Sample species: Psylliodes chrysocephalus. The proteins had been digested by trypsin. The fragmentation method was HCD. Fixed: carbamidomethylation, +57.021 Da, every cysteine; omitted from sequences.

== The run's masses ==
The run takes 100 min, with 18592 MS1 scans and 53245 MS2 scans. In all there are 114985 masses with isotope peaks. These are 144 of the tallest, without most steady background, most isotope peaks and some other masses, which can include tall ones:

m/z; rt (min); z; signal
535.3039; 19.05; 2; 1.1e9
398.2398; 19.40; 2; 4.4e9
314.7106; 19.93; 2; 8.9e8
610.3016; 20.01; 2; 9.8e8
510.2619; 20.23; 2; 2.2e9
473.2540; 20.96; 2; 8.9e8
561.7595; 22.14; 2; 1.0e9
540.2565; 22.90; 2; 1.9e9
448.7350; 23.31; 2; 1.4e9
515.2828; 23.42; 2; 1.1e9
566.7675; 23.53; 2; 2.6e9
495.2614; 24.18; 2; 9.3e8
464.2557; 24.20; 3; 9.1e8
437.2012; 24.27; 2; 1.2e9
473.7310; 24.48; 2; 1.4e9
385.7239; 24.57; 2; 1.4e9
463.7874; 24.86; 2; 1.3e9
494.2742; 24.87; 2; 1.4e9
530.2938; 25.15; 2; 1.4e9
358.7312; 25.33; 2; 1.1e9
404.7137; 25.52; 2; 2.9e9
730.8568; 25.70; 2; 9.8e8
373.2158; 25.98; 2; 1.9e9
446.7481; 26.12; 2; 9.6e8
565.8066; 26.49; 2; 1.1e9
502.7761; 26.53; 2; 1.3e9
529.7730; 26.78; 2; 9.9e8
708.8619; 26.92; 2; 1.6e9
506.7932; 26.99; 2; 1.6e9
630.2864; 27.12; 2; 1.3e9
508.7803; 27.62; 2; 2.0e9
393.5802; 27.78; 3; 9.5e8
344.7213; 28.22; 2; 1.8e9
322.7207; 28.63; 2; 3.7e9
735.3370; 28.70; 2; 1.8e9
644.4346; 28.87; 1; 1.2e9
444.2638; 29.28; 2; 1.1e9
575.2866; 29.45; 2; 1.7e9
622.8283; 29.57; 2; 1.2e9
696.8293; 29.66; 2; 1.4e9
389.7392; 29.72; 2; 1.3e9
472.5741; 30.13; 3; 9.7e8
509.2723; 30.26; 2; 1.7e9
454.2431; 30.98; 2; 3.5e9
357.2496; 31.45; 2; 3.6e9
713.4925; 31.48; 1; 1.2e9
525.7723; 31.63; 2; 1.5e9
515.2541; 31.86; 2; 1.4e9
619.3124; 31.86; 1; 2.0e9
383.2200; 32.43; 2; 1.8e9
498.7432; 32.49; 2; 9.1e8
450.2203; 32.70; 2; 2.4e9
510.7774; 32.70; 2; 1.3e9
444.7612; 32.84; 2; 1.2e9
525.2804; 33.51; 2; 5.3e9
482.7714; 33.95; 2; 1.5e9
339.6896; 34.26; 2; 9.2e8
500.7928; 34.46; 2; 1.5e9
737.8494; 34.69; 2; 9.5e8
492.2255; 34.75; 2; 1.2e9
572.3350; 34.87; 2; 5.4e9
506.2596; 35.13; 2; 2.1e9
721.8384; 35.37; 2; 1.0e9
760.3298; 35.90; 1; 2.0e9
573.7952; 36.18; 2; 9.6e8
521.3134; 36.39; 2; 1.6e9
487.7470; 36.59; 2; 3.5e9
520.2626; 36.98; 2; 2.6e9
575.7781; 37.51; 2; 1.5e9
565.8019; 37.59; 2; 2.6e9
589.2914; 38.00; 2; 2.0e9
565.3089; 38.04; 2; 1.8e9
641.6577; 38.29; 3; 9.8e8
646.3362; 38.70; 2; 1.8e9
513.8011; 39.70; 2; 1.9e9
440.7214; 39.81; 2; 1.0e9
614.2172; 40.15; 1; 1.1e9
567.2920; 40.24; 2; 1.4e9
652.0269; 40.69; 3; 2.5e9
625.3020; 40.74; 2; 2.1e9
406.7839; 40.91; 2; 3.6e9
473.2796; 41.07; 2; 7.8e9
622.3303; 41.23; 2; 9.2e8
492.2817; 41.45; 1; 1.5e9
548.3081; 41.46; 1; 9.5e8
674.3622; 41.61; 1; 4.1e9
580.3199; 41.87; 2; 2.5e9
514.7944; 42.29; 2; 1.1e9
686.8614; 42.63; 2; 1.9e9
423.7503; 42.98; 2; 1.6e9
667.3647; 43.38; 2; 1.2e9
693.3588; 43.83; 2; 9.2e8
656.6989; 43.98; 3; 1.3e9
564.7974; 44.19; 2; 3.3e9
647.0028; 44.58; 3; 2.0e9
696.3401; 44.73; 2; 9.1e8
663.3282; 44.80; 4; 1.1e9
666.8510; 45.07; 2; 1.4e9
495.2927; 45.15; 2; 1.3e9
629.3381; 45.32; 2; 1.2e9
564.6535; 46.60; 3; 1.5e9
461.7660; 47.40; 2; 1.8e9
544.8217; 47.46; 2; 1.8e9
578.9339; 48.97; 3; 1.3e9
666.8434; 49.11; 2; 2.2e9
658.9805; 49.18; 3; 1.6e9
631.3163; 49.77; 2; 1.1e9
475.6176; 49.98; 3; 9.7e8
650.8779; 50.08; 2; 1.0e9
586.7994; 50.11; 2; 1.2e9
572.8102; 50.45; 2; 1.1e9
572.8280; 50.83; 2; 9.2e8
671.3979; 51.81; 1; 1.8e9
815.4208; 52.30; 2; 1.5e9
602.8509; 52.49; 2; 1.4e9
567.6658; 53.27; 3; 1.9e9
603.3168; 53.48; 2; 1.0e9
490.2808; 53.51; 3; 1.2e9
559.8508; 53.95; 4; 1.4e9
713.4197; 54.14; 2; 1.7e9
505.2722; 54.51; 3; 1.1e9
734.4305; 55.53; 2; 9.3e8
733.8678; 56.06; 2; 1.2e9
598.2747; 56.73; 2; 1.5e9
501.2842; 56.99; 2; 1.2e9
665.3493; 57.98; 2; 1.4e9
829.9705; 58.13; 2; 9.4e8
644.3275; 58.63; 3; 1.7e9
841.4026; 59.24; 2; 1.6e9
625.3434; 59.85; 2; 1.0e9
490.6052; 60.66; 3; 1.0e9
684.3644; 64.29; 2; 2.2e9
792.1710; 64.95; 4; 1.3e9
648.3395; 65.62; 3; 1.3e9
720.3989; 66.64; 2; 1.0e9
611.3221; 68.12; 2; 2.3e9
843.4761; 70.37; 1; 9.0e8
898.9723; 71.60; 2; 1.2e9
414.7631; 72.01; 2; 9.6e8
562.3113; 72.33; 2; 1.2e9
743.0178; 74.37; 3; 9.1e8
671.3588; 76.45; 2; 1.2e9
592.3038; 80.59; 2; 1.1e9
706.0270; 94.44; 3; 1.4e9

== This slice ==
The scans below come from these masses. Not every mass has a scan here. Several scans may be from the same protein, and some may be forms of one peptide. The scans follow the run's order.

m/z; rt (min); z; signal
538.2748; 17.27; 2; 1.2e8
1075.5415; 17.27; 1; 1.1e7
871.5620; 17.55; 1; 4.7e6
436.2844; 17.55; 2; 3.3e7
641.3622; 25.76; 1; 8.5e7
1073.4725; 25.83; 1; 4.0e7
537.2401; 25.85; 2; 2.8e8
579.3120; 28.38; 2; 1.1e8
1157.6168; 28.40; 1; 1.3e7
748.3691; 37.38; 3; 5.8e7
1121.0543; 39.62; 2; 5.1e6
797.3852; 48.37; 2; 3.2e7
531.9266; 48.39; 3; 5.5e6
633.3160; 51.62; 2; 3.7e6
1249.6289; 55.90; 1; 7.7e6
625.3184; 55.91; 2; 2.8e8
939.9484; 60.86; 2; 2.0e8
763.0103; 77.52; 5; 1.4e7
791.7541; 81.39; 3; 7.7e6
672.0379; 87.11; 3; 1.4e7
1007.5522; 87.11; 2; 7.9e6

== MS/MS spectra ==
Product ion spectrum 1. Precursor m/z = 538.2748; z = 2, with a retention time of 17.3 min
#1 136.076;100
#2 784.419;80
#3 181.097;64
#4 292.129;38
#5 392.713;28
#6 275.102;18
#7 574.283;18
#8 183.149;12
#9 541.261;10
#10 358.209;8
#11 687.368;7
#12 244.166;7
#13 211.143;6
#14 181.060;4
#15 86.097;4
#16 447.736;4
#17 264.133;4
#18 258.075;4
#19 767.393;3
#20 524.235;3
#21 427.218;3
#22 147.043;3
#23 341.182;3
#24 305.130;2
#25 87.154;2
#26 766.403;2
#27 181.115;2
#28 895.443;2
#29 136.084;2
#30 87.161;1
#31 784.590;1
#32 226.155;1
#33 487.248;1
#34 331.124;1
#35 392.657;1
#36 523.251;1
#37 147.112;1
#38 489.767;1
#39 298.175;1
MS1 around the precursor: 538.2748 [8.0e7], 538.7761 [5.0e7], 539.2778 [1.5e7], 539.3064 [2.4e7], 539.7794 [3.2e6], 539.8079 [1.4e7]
Match: YQPISENPK
P(correct): 99%
From: Multifunctional fusion protein (PSYICH_LOCUS15693, A0A9P0GGQ2)
Fragment assignments: 86.097 [imm(L/I)], 136.076 [imm(Y)], 147.112 [y1], 183.149 [internal-PI-CO], 211.143 [internal-PI], 226.155 [y2-H2O], 244.166 [y2], 264.133 [a2], 275.102 [b2-NH3], 292.129 [b2], 298.175 [internal-PIS], 331.124 [internal-SEN], 341.182 [y3-NH3], 358.209 [y3], 392.713 [y7(2+)], 427.218 [internal-PISE], 447.736 [y8-H2O(2+)], 487.248 [y4], 541.261 [internal-PISEN], 574.283 [y5], 687.368 [y6], 766.403 [y7-H2O], 767.393 [y7-NH3], 784.419 [y7], 895.443 [y8-NH3]

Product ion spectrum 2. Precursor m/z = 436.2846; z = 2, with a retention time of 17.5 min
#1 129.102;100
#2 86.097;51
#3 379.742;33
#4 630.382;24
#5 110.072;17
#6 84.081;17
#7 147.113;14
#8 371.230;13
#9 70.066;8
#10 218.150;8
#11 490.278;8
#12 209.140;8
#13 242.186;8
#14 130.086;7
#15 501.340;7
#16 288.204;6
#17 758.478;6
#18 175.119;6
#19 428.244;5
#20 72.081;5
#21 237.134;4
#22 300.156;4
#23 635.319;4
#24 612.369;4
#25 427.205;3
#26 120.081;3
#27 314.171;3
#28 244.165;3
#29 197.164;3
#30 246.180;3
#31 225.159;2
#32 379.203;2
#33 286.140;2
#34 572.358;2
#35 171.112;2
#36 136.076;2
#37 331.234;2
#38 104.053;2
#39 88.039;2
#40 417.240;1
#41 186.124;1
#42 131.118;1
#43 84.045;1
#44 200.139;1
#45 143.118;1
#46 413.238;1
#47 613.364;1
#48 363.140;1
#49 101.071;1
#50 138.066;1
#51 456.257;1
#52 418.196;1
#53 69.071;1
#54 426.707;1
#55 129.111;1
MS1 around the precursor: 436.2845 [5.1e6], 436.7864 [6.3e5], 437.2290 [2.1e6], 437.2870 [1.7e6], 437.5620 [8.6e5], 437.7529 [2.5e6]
Match: IKEGLLAK
P(correct): 99%
From: Multifunctional fusion protein (PSYICH_LOCUS15693, A0A9P0GGQ2)
Fragment assignments: 84.045 [imm(E-H2O)], 84.081 [imm(K-NH3)], 86.097 [imm(L/I)], 129.102 [y1-H2O], 130.086 [y1-NH3], 143.118 [internal-GL-CO], 147.113 [y1], 171.112 [internal-GL], 200.139 [y2-H2O], 218.150 [y2], 225.159 [b2-NH3], 242.186 [b2], 300.156 [internal-EGL], 331.234 [y3], 371.230 [b3], 379.742 [y7(2+)], 413.238 [internal-EGLL], 501.340 [y5], 612.369 [y6-H2O], 630.382 [y6], 758.478 [y7]

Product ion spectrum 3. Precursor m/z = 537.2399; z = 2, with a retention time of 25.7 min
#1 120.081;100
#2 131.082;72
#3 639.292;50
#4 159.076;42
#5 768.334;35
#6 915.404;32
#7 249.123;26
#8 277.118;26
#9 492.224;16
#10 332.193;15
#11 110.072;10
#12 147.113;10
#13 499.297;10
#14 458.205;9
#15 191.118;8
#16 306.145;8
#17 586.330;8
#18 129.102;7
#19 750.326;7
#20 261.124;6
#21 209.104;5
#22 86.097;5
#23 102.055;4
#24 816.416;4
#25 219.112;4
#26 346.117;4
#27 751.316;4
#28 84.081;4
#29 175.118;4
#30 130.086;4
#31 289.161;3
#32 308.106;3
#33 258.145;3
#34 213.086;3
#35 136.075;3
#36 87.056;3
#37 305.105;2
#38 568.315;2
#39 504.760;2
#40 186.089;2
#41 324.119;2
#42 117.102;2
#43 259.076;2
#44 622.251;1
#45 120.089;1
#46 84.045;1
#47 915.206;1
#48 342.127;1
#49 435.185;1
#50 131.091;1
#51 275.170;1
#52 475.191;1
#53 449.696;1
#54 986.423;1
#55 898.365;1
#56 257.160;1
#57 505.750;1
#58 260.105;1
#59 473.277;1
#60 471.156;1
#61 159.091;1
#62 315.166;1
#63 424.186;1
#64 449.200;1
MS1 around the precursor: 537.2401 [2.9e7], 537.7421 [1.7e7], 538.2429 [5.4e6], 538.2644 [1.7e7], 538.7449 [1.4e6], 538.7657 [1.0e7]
Match: SAFEFCGQK
P(correct): 99%
From: Multifunctional fusion protein (PSYICH_LOCUS15693, A0A9P0GGQ2)
Fragment assignments: 84.045 [imm(E-H2O)], 84.081 [imm(K-NH3)], 102.055 [imm(E)], 120.081 [imm(F)], 129.102 [y1-H2O], 130.086 [y1-NH3], 131.082 [a2], 147.113 [y1], 159.076 [b2], 186.089 [internal-GQ], 191.118 [internal-AF-CO], 219.112 [internal-AF], 249.123 [internal-FE-CO], 257.160 [y2-H2O], 258.145 [y2-NH3], 275.170 [y2], 277.118 [internal-FE], 306.145 [b3], 308.106 [internal-FC], 315.166 [y3-NH3], 332.193 [y3], 346.117 [internal-CGQ], 424.186 [internal-FEF], 435.185 [b4], 449.200 [y7-H2O(2+)], 449.696 [y7-NH3(2+)], 458.205 [y7(2+)], 492.224 [y4], 639.292 [y5], 750.326 [y6-H2O], 768.334 [y6], 915.404 [y7]

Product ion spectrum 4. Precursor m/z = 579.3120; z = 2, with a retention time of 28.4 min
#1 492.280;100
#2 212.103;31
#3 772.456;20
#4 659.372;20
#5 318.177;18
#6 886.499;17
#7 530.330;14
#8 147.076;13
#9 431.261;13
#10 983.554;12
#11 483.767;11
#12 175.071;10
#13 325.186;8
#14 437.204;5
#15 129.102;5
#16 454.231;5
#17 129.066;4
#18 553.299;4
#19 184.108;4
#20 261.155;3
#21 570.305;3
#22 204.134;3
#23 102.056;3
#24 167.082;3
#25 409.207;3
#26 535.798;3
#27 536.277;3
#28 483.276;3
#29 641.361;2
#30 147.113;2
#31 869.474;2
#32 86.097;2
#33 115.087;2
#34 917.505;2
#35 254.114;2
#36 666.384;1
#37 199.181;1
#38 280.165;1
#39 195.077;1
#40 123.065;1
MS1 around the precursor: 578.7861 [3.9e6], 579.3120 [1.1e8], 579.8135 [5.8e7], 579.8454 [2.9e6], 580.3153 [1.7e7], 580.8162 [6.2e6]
Match: SSPNLEVIGGGK
P(correct): 99%
From: Multifunctional fusion protein (PSYICH_LOCUS15693, A0A9P0GGQ2)
Fragment assignments: 86.097 [imm(L/I)], 102.056 [imm(E)], 129.102 [y1-H2O], 147.076 [a2], 147.113 [y1], 175.071 [b2], 184.108 [internal-PN-CO], 204.134 [y2], 212.103 [internal-PN], 254.114 [b3-H2O], 261.155 [y3], 318.177 [y4], 325.186 [internal-PNL], 431.261 [y5], 454.231 [internal-PNLE], 483.276 [y10-H2O(2+)], 483.767 [y10-NH3(2+)], 492.280 [y10(2+)], 530.330 [y6], 535.798 [y11(2+)], 553.299 [internal-PNLEV], 570.305 [precursor-H2O(2+)], 641.361 [y7-H2O], 659.372 [y7], 666.384 [internal-PNLEVI], 772.456 [y8], 869.474 [y9-NH3], 886.499 [y9], 983.554 [y10]

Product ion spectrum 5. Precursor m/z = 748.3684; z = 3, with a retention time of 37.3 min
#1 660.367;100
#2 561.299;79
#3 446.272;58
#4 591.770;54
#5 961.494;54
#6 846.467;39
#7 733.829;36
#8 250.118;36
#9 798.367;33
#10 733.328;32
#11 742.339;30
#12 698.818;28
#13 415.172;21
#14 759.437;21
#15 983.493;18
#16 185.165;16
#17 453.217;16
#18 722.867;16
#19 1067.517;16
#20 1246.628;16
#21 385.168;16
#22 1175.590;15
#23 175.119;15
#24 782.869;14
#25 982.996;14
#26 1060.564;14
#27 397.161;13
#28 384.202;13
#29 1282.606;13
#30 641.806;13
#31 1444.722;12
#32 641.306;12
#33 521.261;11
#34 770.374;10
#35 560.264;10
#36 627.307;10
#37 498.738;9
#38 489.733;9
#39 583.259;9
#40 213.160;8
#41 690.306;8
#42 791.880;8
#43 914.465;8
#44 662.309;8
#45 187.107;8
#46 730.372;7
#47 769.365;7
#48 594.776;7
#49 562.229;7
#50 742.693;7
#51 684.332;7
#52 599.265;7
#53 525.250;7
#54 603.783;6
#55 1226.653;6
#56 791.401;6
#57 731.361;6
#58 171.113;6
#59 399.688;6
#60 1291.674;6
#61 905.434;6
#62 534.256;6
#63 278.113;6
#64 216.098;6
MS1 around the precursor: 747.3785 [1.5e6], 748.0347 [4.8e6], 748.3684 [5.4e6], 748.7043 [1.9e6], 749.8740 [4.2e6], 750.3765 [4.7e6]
Match: NYHFVHPTADVDSVVN[Deamidated]GTIR isolated at M+1
P(correct): 90%
From: Multifunctional fusion protein (PSYICH_LOCUS15693, A0A9P0GGQ2)
Fragment assignments: 175.119 [y1], 187.107 [internal-SV], 250.118 [a2], 278.113 [b2], 384.202 [internal-HFV], 397.161 [b3-H2O], 399.688 [b6(2+)], 415.172 [b3], 446.272 [y4], 489.733 [b8-H2O(2+)], 498.738 [b8(2+)], 521.261 [internal-HFVH], 525.250 [b9-H2O(2+)], 534.256 [b9(2+)], 561.299 [y5], 583.259 [b10-NH3(2+)], 591.770 [b10(2+)], 599.265 [internal-PTADVD], 641.306 [b11(2+)], 641.806 [b11(2+) iso1], 660.367 [y6], 690.306 [b12-NH3(2+)], 698.818 [b12(2+)], 722.867 [y14(2+)], 733.328 [b13-H2O(2+)], 733.829 [b13-H2O(2+) iso1], 742.339 [b13(2+)], 759.437 [y7], 770.374 [a6], 782.869 [b14-H2O(2+)], 791.401 [y15(2+)], 798.367 [b6], 846.467 [y8], 914.465 [y17(2+)], 961.494 [y9], 982.996 [y18(2+)], 983.493 [y18(2+) iso1], 1060.564 [y10], 1175.590 [y11], 1246.628 [y12], 1444.722 [y14]

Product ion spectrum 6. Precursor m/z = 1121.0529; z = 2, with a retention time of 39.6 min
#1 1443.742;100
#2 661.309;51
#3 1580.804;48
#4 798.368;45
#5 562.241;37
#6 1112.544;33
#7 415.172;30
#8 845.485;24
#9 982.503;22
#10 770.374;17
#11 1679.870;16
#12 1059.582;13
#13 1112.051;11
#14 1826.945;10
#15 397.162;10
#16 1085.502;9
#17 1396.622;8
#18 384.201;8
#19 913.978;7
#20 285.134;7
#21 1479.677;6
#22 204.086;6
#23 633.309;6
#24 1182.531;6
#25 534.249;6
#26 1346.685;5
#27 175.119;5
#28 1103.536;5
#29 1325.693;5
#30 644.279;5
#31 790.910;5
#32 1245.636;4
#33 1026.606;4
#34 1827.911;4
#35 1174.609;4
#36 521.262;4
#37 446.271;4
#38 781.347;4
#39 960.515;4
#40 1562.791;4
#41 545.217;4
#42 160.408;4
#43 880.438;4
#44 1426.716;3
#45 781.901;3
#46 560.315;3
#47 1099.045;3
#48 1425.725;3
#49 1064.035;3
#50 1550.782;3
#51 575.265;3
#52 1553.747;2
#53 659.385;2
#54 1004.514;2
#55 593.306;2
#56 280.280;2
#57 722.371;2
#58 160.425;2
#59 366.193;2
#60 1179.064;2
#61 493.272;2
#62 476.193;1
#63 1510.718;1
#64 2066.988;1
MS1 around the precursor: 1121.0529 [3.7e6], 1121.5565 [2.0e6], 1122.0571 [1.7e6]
Match: NYHFVHPTADVDSVVNGTIR
P(correct): 99%
From: Multifunctional fusion protein (PSYICH_LOCUS15693, A0A9P0GGQ2)
Fragment assignments: 175.119 [y1], 285.134 [internal-HF], 384.201 [internal-HFV], 397.162 [b3-H2O], 415.172 [b3], 446.271 [y4], 521.262 [internal-HFVH], 534.249 [a4], 545.217 [b4-NH3], 560.315 [y5], 562.241 [b4], 644.279 [b5-NH3], 659.385 [y6], 661.309 [b5], 722.371 [y14(2+)], 770.374 [a6], 781.347 [b6-NH3], 781.901 [y15-H2O(2+)], 790.910 [y15(2+)], 798.368 [b6], 845.485 [y8], 913.978 [y17(2+)], 960.515 [y9], 982.503 [y18(2+)], 1059.582 [y10], 1064.035 [y19(2+)], 1112.051 [precursor-H2O(2+)], 1112.544 [precursor-NH3(2+)], 1174.609 [y11], 1182.531 [b10], 1245.636 [y12], 1346.685 [y13], 1396.622 [b12], 1425.725 [y14-H2O], 1426.716 [y14-NH3], 1443.742 [y14], 1562.791 [y15-H2O], 1580.804 [y15], 1679.870 [y16], 1826.945 [y17], 2066.988 [b19]

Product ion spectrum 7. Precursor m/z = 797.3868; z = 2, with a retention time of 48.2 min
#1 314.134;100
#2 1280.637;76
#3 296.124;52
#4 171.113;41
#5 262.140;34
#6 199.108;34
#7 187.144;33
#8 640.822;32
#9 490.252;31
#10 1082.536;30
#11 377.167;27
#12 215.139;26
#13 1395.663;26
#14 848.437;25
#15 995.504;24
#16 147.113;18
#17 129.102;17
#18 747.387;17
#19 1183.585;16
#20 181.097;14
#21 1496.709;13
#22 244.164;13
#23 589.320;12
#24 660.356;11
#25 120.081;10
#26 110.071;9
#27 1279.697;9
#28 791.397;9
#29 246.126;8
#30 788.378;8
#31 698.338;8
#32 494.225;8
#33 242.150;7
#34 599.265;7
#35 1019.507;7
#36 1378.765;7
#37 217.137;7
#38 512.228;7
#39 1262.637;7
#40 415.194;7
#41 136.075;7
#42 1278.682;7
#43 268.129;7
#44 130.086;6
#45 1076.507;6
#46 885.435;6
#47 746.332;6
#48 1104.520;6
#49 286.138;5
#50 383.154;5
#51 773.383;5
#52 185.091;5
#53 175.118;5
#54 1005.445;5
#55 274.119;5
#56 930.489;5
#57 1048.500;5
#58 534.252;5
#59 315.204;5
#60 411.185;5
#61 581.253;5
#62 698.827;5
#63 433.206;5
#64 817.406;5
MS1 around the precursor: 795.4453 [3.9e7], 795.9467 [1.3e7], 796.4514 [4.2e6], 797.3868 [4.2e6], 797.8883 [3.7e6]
Match: PTDPTSFTSAVIDDK
P(correct): 99%
From: Multifunctional fusion protein (PSYICH_LOCUS15693, A0A9P0GGQ2)
Fragment assignments: 120.081 [imm(F)], 129.102 [y1-H2O], 130.086 [y1-NH3], 147.113 [y1], 171.113 [a2], 181.097 [b2-H2O], 199.108 [b2], 262.140 [y2], 286.138 [a3], 296.124 [b3-H2O], 314.134 [b3], 377.167 [y3], 411.185 [b4], 433.206 [internal-PTSF], 490.252 [y4], 494.225 [b5-H2O], 534.252 [internal-PTSFT], 581.253 [b6-H2O], 589.320 [y5], 599.265 [b6], 640.822 [y12(2+)], 660.356 [y6], 698.338 [y13(2+)], 746.332 [b7], 747.387 [y7], 788.378 [precursor-H2O(2+)], 848.437 [y8], 995.504 [y9], 1005.445 [b10], 1082.536 [y10], 1104.520 [b11], 1183.585 [y11], 1262.637 [y12-H2O], 1280.637 [y12], 1395.663 [y13], 1496.709 [y14]

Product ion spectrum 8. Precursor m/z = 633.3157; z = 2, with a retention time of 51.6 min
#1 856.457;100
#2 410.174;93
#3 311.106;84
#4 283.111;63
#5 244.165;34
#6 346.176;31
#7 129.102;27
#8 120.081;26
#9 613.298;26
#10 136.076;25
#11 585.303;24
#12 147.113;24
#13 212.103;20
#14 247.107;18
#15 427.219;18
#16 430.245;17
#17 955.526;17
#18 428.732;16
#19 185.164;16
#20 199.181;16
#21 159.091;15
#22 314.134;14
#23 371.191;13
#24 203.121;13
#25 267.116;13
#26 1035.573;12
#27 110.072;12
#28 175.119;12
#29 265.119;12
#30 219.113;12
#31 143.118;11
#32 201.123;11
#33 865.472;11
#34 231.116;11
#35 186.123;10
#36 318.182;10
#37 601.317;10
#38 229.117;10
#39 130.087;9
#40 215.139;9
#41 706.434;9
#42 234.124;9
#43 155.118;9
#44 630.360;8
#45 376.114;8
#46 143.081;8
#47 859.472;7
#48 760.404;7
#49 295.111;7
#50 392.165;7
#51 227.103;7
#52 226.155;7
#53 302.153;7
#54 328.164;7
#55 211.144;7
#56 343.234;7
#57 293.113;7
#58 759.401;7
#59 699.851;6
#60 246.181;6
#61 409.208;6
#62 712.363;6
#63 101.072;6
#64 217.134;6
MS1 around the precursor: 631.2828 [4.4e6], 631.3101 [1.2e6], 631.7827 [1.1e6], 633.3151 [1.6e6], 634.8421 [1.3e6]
Match: M[Oxidation]YVPESLWPK
P(correct): 99%
From: Multifunctional fusion protein (PSYICH_LOCUS15693, A0A9P0GGQ2)
Fragment assignments: 129.102 [y1-H2O], 130.087 [y1-NH3], 136.076 [imm(Y)], 147.113 [y1], 159.091 [imm(W)], 201.123 [internal-SL], 226.155 [y2-H2O], 227.103 [internal-PE], 244.165 [y2], 247.107 [b2-CH4SO], 283.111 [a2], 311.106 [b2], 314.134 [internal-PES], 346.176 [b3-CH4SO], 392.165 [b3-H2O], 410.174 [b3], 427.219 [internal-PESL], 428.732 [y7(2+)], 430.245 [y3], 601.317 [precursor-CH4SO(2+)], 613.298 [internal-PESLW], 630.360 [y5], 759.401 [y6], 856.457 [y7], 955.526 [y8]

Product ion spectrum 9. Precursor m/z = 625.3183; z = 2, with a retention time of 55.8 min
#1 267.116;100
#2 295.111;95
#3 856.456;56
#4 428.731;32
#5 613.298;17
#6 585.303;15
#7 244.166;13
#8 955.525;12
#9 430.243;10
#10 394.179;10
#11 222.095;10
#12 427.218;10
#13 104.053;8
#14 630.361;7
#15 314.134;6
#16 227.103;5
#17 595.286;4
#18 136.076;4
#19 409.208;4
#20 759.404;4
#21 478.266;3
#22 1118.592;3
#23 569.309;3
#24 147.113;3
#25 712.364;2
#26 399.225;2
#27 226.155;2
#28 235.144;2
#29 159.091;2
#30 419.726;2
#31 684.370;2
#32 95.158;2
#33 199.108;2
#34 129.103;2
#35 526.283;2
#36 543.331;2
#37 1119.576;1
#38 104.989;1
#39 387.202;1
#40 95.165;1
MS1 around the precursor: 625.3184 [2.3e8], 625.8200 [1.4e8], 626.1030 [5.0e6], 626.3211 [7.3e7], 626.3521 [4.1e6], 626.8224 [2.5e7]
Relative to scan 8, this peptide measures about 15.99 Da lighter. Shared peaks include scan 8's y1, y2, y3, y5, y6, y7, y7(2+) and y8. Shifted by that mass: scan 8's b2 to 295.111, b3 to 394.179.
Match: MYVPESLWPK
P(correct): 99%
From: Multifunctional fusion protein (PSYICH_LOCUS15693, A0A9P0GGQ2)
Fragment assignments: 104.053 [imm(M)], 129.103 [y1-H2O], 136.076 [imm(Y)], 147.113 [y1], 159.091 [imm(W)], 199.108 [internal-PE-CO], 226.155 [y2-H2O], 227.103 [internal-PE], 244.166 [y2], 267.116 [a2], 295.111 [b2], 314.134 [internal-PES], 387.202 [internal-SLW], 394.179 [b3], 419.726 [y7-H2O(2+)], 427.218 [internal-PESL], 428.731 [y7(2+)], 430.243 [y3], 478.266 [y8(2+)], 543.331 [y4], 613.298 [internal-PESLW], 630.361 [y5], 759.404 [y6], 856.456 [y7], 955.525 [y8], 1118.592 [y9]

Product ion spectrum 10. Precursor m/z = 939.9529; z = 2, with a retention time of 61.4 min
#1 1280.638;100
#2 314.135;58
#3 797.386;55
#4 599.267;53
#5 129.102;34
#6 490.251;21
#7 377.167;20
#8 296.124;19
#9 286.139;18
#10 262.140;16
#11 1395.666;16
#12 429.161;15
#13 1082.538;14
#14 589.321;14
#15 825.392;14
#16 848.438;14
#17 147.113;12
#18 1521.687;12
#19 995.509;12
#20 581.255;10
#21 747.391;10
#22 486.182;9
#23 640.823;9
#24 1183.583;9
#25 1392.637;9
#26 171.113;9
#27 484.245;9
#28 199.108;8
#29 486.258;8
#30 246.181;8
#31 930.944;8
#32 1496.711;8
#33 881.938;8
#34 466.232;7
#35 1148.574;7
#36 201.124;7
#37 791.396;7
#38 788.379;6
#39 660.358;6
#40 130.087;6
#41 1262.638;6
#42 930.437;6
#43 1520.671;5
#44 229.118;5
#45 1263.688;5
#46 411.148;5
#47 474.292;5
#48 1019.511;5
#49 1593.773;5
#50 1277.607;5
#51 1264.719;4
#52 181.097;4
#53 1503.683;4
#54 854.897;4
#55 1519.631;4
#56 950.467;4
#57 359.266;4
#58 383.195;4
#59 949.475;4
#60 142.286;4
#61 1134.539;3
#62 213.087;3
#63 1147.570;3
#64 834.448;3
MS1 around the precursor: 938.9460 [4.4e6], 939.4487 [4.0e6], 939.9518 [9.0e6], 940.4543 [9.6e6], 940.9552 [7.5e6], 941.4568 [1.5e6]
Against scan 7, the neutral mass is about 285.13 Da heavier. Shared peaks include scan 7's y8, y9, y10, y11, y12, y12(2+), y13 and y14. Shifted by that mass: scan 7's b2 to 484.245 (b5 here), b3 to 599.267 (b6 here).
Match: IGDPTDPTSFTSAVIDDK
P(correct): 99%
From: Multifunctional fusion protein (PSYICH_LOCUS15693, A0A9P0GGQ2)
Fragment assignments: 129.102 [y1-H2O], 130.087 [y1-NH3], 147.113 [y1], 171.113 [b2], 181.097 [internal-PT-H2O], 199.108 [internal-PT], 201.124 [internal-ID-CO], 213.087 [internal-DP], 229.118 [internal-ID], 262.140 [y2], 286.139 [b3], 296.124 [internal-DPT-H2O], 314.135 [internal-DPT], 377.167 [y3], 383.195 [b4], 429.161 [internal-DPTD], 466.232 [b5-H2O], 484.245 [b5], 490.251 [y4], 581.255 [b6-H2O], 589.321 [y5], 599.267 [b6], 640.823 [y12(2+)], 660.358 [y6], 747.391 [y7], 788.379 [y15-H2O(2+)], 797.386 [y15(2+)], 848.438 [y8], 854.897 [y16(2+)], 930.944 [precursor-H2O(2+)], 995.509 [y9], 1082.538 [y10], 1183.583 [y11], 1262.638 [y12-H2O], 1280.638 [y12], 1395.666 [y13], 1496.711 [y14], 1593.773 [y15]

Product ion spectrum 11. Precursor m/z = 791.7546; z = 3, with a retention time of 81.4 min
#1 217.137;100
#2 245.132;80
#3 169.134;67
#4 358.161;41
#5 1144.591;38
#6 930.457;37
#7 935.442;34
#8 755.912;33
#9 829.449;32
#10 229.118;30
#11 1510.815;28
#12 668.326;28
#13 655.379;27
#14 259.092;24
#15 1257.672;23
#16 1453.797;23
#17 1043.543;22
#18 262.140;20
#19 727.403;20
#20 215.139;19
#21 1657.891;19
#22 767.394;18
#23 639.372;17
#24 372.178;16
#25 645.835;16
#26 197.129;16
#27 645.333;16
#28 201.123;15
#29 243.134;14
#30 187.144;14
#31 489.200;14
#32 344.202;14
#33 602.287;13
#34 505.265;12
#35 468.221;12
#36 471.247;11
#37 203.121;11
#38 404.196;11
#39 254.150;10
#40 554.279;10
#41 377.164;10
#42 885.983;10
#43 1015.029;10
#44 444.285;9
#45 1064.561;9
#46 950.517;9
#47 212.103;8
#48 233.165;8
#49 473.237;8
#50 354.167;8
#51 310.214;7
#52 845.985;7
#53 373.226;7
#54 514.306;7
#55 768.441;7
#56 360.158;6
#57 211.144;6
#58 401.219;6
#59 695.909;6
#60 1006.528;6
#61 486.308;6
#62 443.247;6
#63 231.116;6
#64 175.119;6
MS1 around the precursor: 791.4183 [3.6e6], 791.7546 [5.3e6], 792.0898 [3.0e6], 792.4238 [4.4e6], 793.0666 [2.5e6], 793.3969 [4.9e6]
Match: IMVEEIFGPVLTIYVYKDDK isolated at M+1
P(correct): 99%
From: Multifunctional fusion protein (PSYICH_LOCUS15693, A0A9P0GGQ2)
Fragment assignments: 169.134 [internal-PV-CO], 187.144 [internal-LT-CO], 197.129 [internal-PV], 201.123 [internal-VE-CO], 203.121 [internal-MV-CO], 215.139 [internal-LT], 217.137 [a2], 229.118 [internal-VE], 231.116 [internal-MV], 243.134 [internal-EI], 245.132 [b2], 254.150 [internal-GPV], 259.092 [internal-EE], 262.140 [y2], 310.214 [internal-PVL], 344.202 [b3], 354.167 [internal-EEI-H2O], 358.161 [internal-VEE], 360.158 [internal-MVE], 372.178 [internal-EEI], 377.164 [y3], 401.219 [internal-FGPV], 471.247 [internal-VEEI], 473.237 [b4], 489.200 [internal-MVEE], 505.265 [y4], 602.287 [b5], 668.326 [y5], 727.403 [y12(2+)], 755.912 [y13(2+)], 767.394 [y6], 829.449 [y14(2+)], 885.983 [y15(2+)], 930.457 [y7], 950.517 [y16(2+)], 1006.528 [y17-NH3(2+)], 1015.029 [y17(2+)], 1043.543 [y8], 1064.561 [y18(2+)], 1144.591 [y9], 1257.672 [y10], 1453.797 [y12], 1510.815 [y13], 1657.891 [y14]

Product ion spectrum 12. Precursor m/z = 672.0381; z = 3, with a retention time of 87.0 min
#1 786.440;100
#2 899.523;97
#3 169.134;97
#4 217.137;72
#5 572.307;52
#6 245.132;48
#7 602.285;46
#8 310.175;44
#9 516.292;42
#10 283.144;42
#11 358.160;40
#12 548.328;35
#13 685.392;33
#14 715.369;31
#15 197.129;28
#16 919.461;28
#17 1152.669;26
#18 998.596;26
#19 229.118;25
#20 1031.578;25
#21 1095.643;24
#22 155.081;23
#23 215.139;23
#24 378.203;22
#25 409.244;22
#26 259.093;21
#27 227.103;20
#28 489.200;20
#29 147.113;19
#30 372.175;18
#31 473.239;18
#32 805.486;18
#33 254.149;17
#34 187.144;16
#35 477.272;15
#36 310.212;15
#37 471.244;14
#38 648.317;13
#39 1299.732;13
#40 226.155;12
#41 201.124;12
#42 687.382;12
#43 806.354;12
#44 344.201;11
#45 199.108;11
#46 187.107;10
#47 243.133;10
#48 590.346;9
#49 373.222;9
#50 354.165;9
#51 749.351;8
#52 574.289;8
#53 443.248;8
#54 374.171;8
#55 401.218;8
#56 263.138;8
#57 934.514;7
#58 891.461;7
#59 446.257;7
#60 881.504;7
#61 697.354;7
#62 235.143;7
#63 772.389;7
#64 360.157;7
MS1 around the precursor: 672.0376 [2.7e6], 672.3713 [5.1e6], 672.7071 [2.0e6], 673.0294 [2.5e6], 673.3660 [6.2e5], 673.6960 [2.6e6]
Match: IMVEEIFGPVLTIYVYK
P(correct): 99%
From: Multifunctional fusion protein (PSYICH_LOCUS15693, A0A9P0GGQ2)
Fragment assignments: 147.113 [y1], 155.081 [internal-GP], 169.134 [internal-PV-CO], 187.144 [internal-LT-CO], 197.129 [internal-PV], 201.124 [internal-VE-CO], 215.139 [internal-LT], 217.137 [a2], 229.118 [internal-VE], 235.143 [internal-YV-CO], 243.133 [internal-EI], 245.132 [b2], 254.149 [internal-GPV], 259.093 [internal-EE], 263.138 [internal-YV], 310.175 [y2], 310.212 [internal-PVL], 344.201 [b3], 354.165 [internal-EEI-H2O], 358.160 [internal-VEE], 360.157 [internal-MVE], 372.175 [internal-EEI], 378.203 [internal-TIY], 401.218 [internal-FGPV], 409.244 [y3], 471.244 [internal-VEEI], 473.239 [b4], 477.272 [internal-TIYV], 489.200 [internal-MVEE], 548.328 [y9(2+)], 572.307 [y4], 574.289 [a5], 602.285 [b5], 685.392 [y5], 697.354 [b6-H2O], 715.369 [b6], 786.440 [y6], 891.461 [a8], 899.523 [y7], 919.461 [b8], 998.596 [y8], 1095.643 [y9], 1152.669 [y10], 1299.732 [y11]

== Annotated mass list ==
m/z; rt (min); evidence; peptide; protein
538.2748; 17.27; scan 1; YQPISENPK; Multifunctional fusion protein (A0A9P0GGQ2)
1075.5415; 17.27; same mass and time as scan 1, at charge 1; YQPISENPK; Multifunctional fusion protein (A0A9P0GGQ2)
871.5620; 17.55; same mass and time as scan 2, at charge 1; IKEGLLAK; Multifunctional fusion protein (A0A9P0GGQ2)
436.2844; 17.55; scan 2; IKEGLLAK; Multifunctional fusion protein (A0A9P0GGQ2)
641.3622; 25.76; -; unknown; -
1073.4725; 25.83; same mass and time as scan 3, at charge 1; SAFEFCGQK; Multifunctional fusion protein (A0A9P0GGQ2)
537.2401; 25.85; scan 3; SAFEFCGQK; Multifunctional fusion protein (A0A9P0GGQ2)
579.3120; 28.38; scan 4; SSPNLEVIGGGK; Multifunctional fusion protein (A0A9P0GGQ2)
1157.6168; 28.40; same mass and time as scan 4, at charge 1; SSPNLEVIGGGK; Multifunctional fusion protein (A0A9P0GGQ2)
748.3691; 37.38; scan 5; NYHFVHPTADVDSVVN[Deamidated]GTIR isolated at M+1; Multifunctional fusion protein (A0A9P0GGQ2)
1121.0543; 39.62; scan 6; NYHFVHPTADVDSVVNGTIR; Multifunctional fusion protein (A0A9P0GGQ2)
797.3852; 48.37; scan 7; PTDPTSFTSAVIDDK; Multifunctional fusion protein (A0A9P0GGQ2)
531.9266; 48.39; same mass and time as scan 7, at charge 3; PTDPTSFTSAVIDDK; Multifunctional fusion protein (A0A9P0GGQ2)
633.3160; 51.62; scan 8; M[Oxidation]YVPESLWPK; Multifunctional fusion protein (A0A9P0GGQ2)
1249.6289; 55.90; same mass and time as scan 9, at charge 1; MYVPESLWPK; Multifunctional fusion protein (A0A9P0GGQ2)
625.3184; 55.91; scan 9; MYVPESLWPK; Multifunctional fusion protein (A0A9P0GGQ2)
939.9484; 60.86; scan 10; IGDPTDPTSFTSAVIDDK; Multifunctional fusion protein (A0A9P0GGQ2)
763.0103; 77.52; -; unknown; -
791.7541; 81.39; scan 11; IMVEEIFGPVLTIYVYKDDK isolated at M+1; Multifunctional fusion protein (A0A9P0GGQ2)
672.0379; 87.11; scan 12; IMVEEIFGPVLTIYVYK; Multifunctional fusion protein (A0A9P0GGQ2)
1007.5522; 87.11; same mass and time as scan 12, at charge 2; IMVEEIFGPVLTIYVYK; Multifunctional fusion protein (A0A9P0GGQ2)

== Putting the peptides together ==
- Scans 1, 2, 3, 4, 5, 6, 7, 8, 9, 10, 11 and 12: 10 peptides of Multifunctional fusion protein (PSYICH_LOCUS15693, A0A9P0GGQ2). These scans cover residues 186-194, 324-352, 359-376, 382-399, 413-424 and 447-466 of its 568 residues.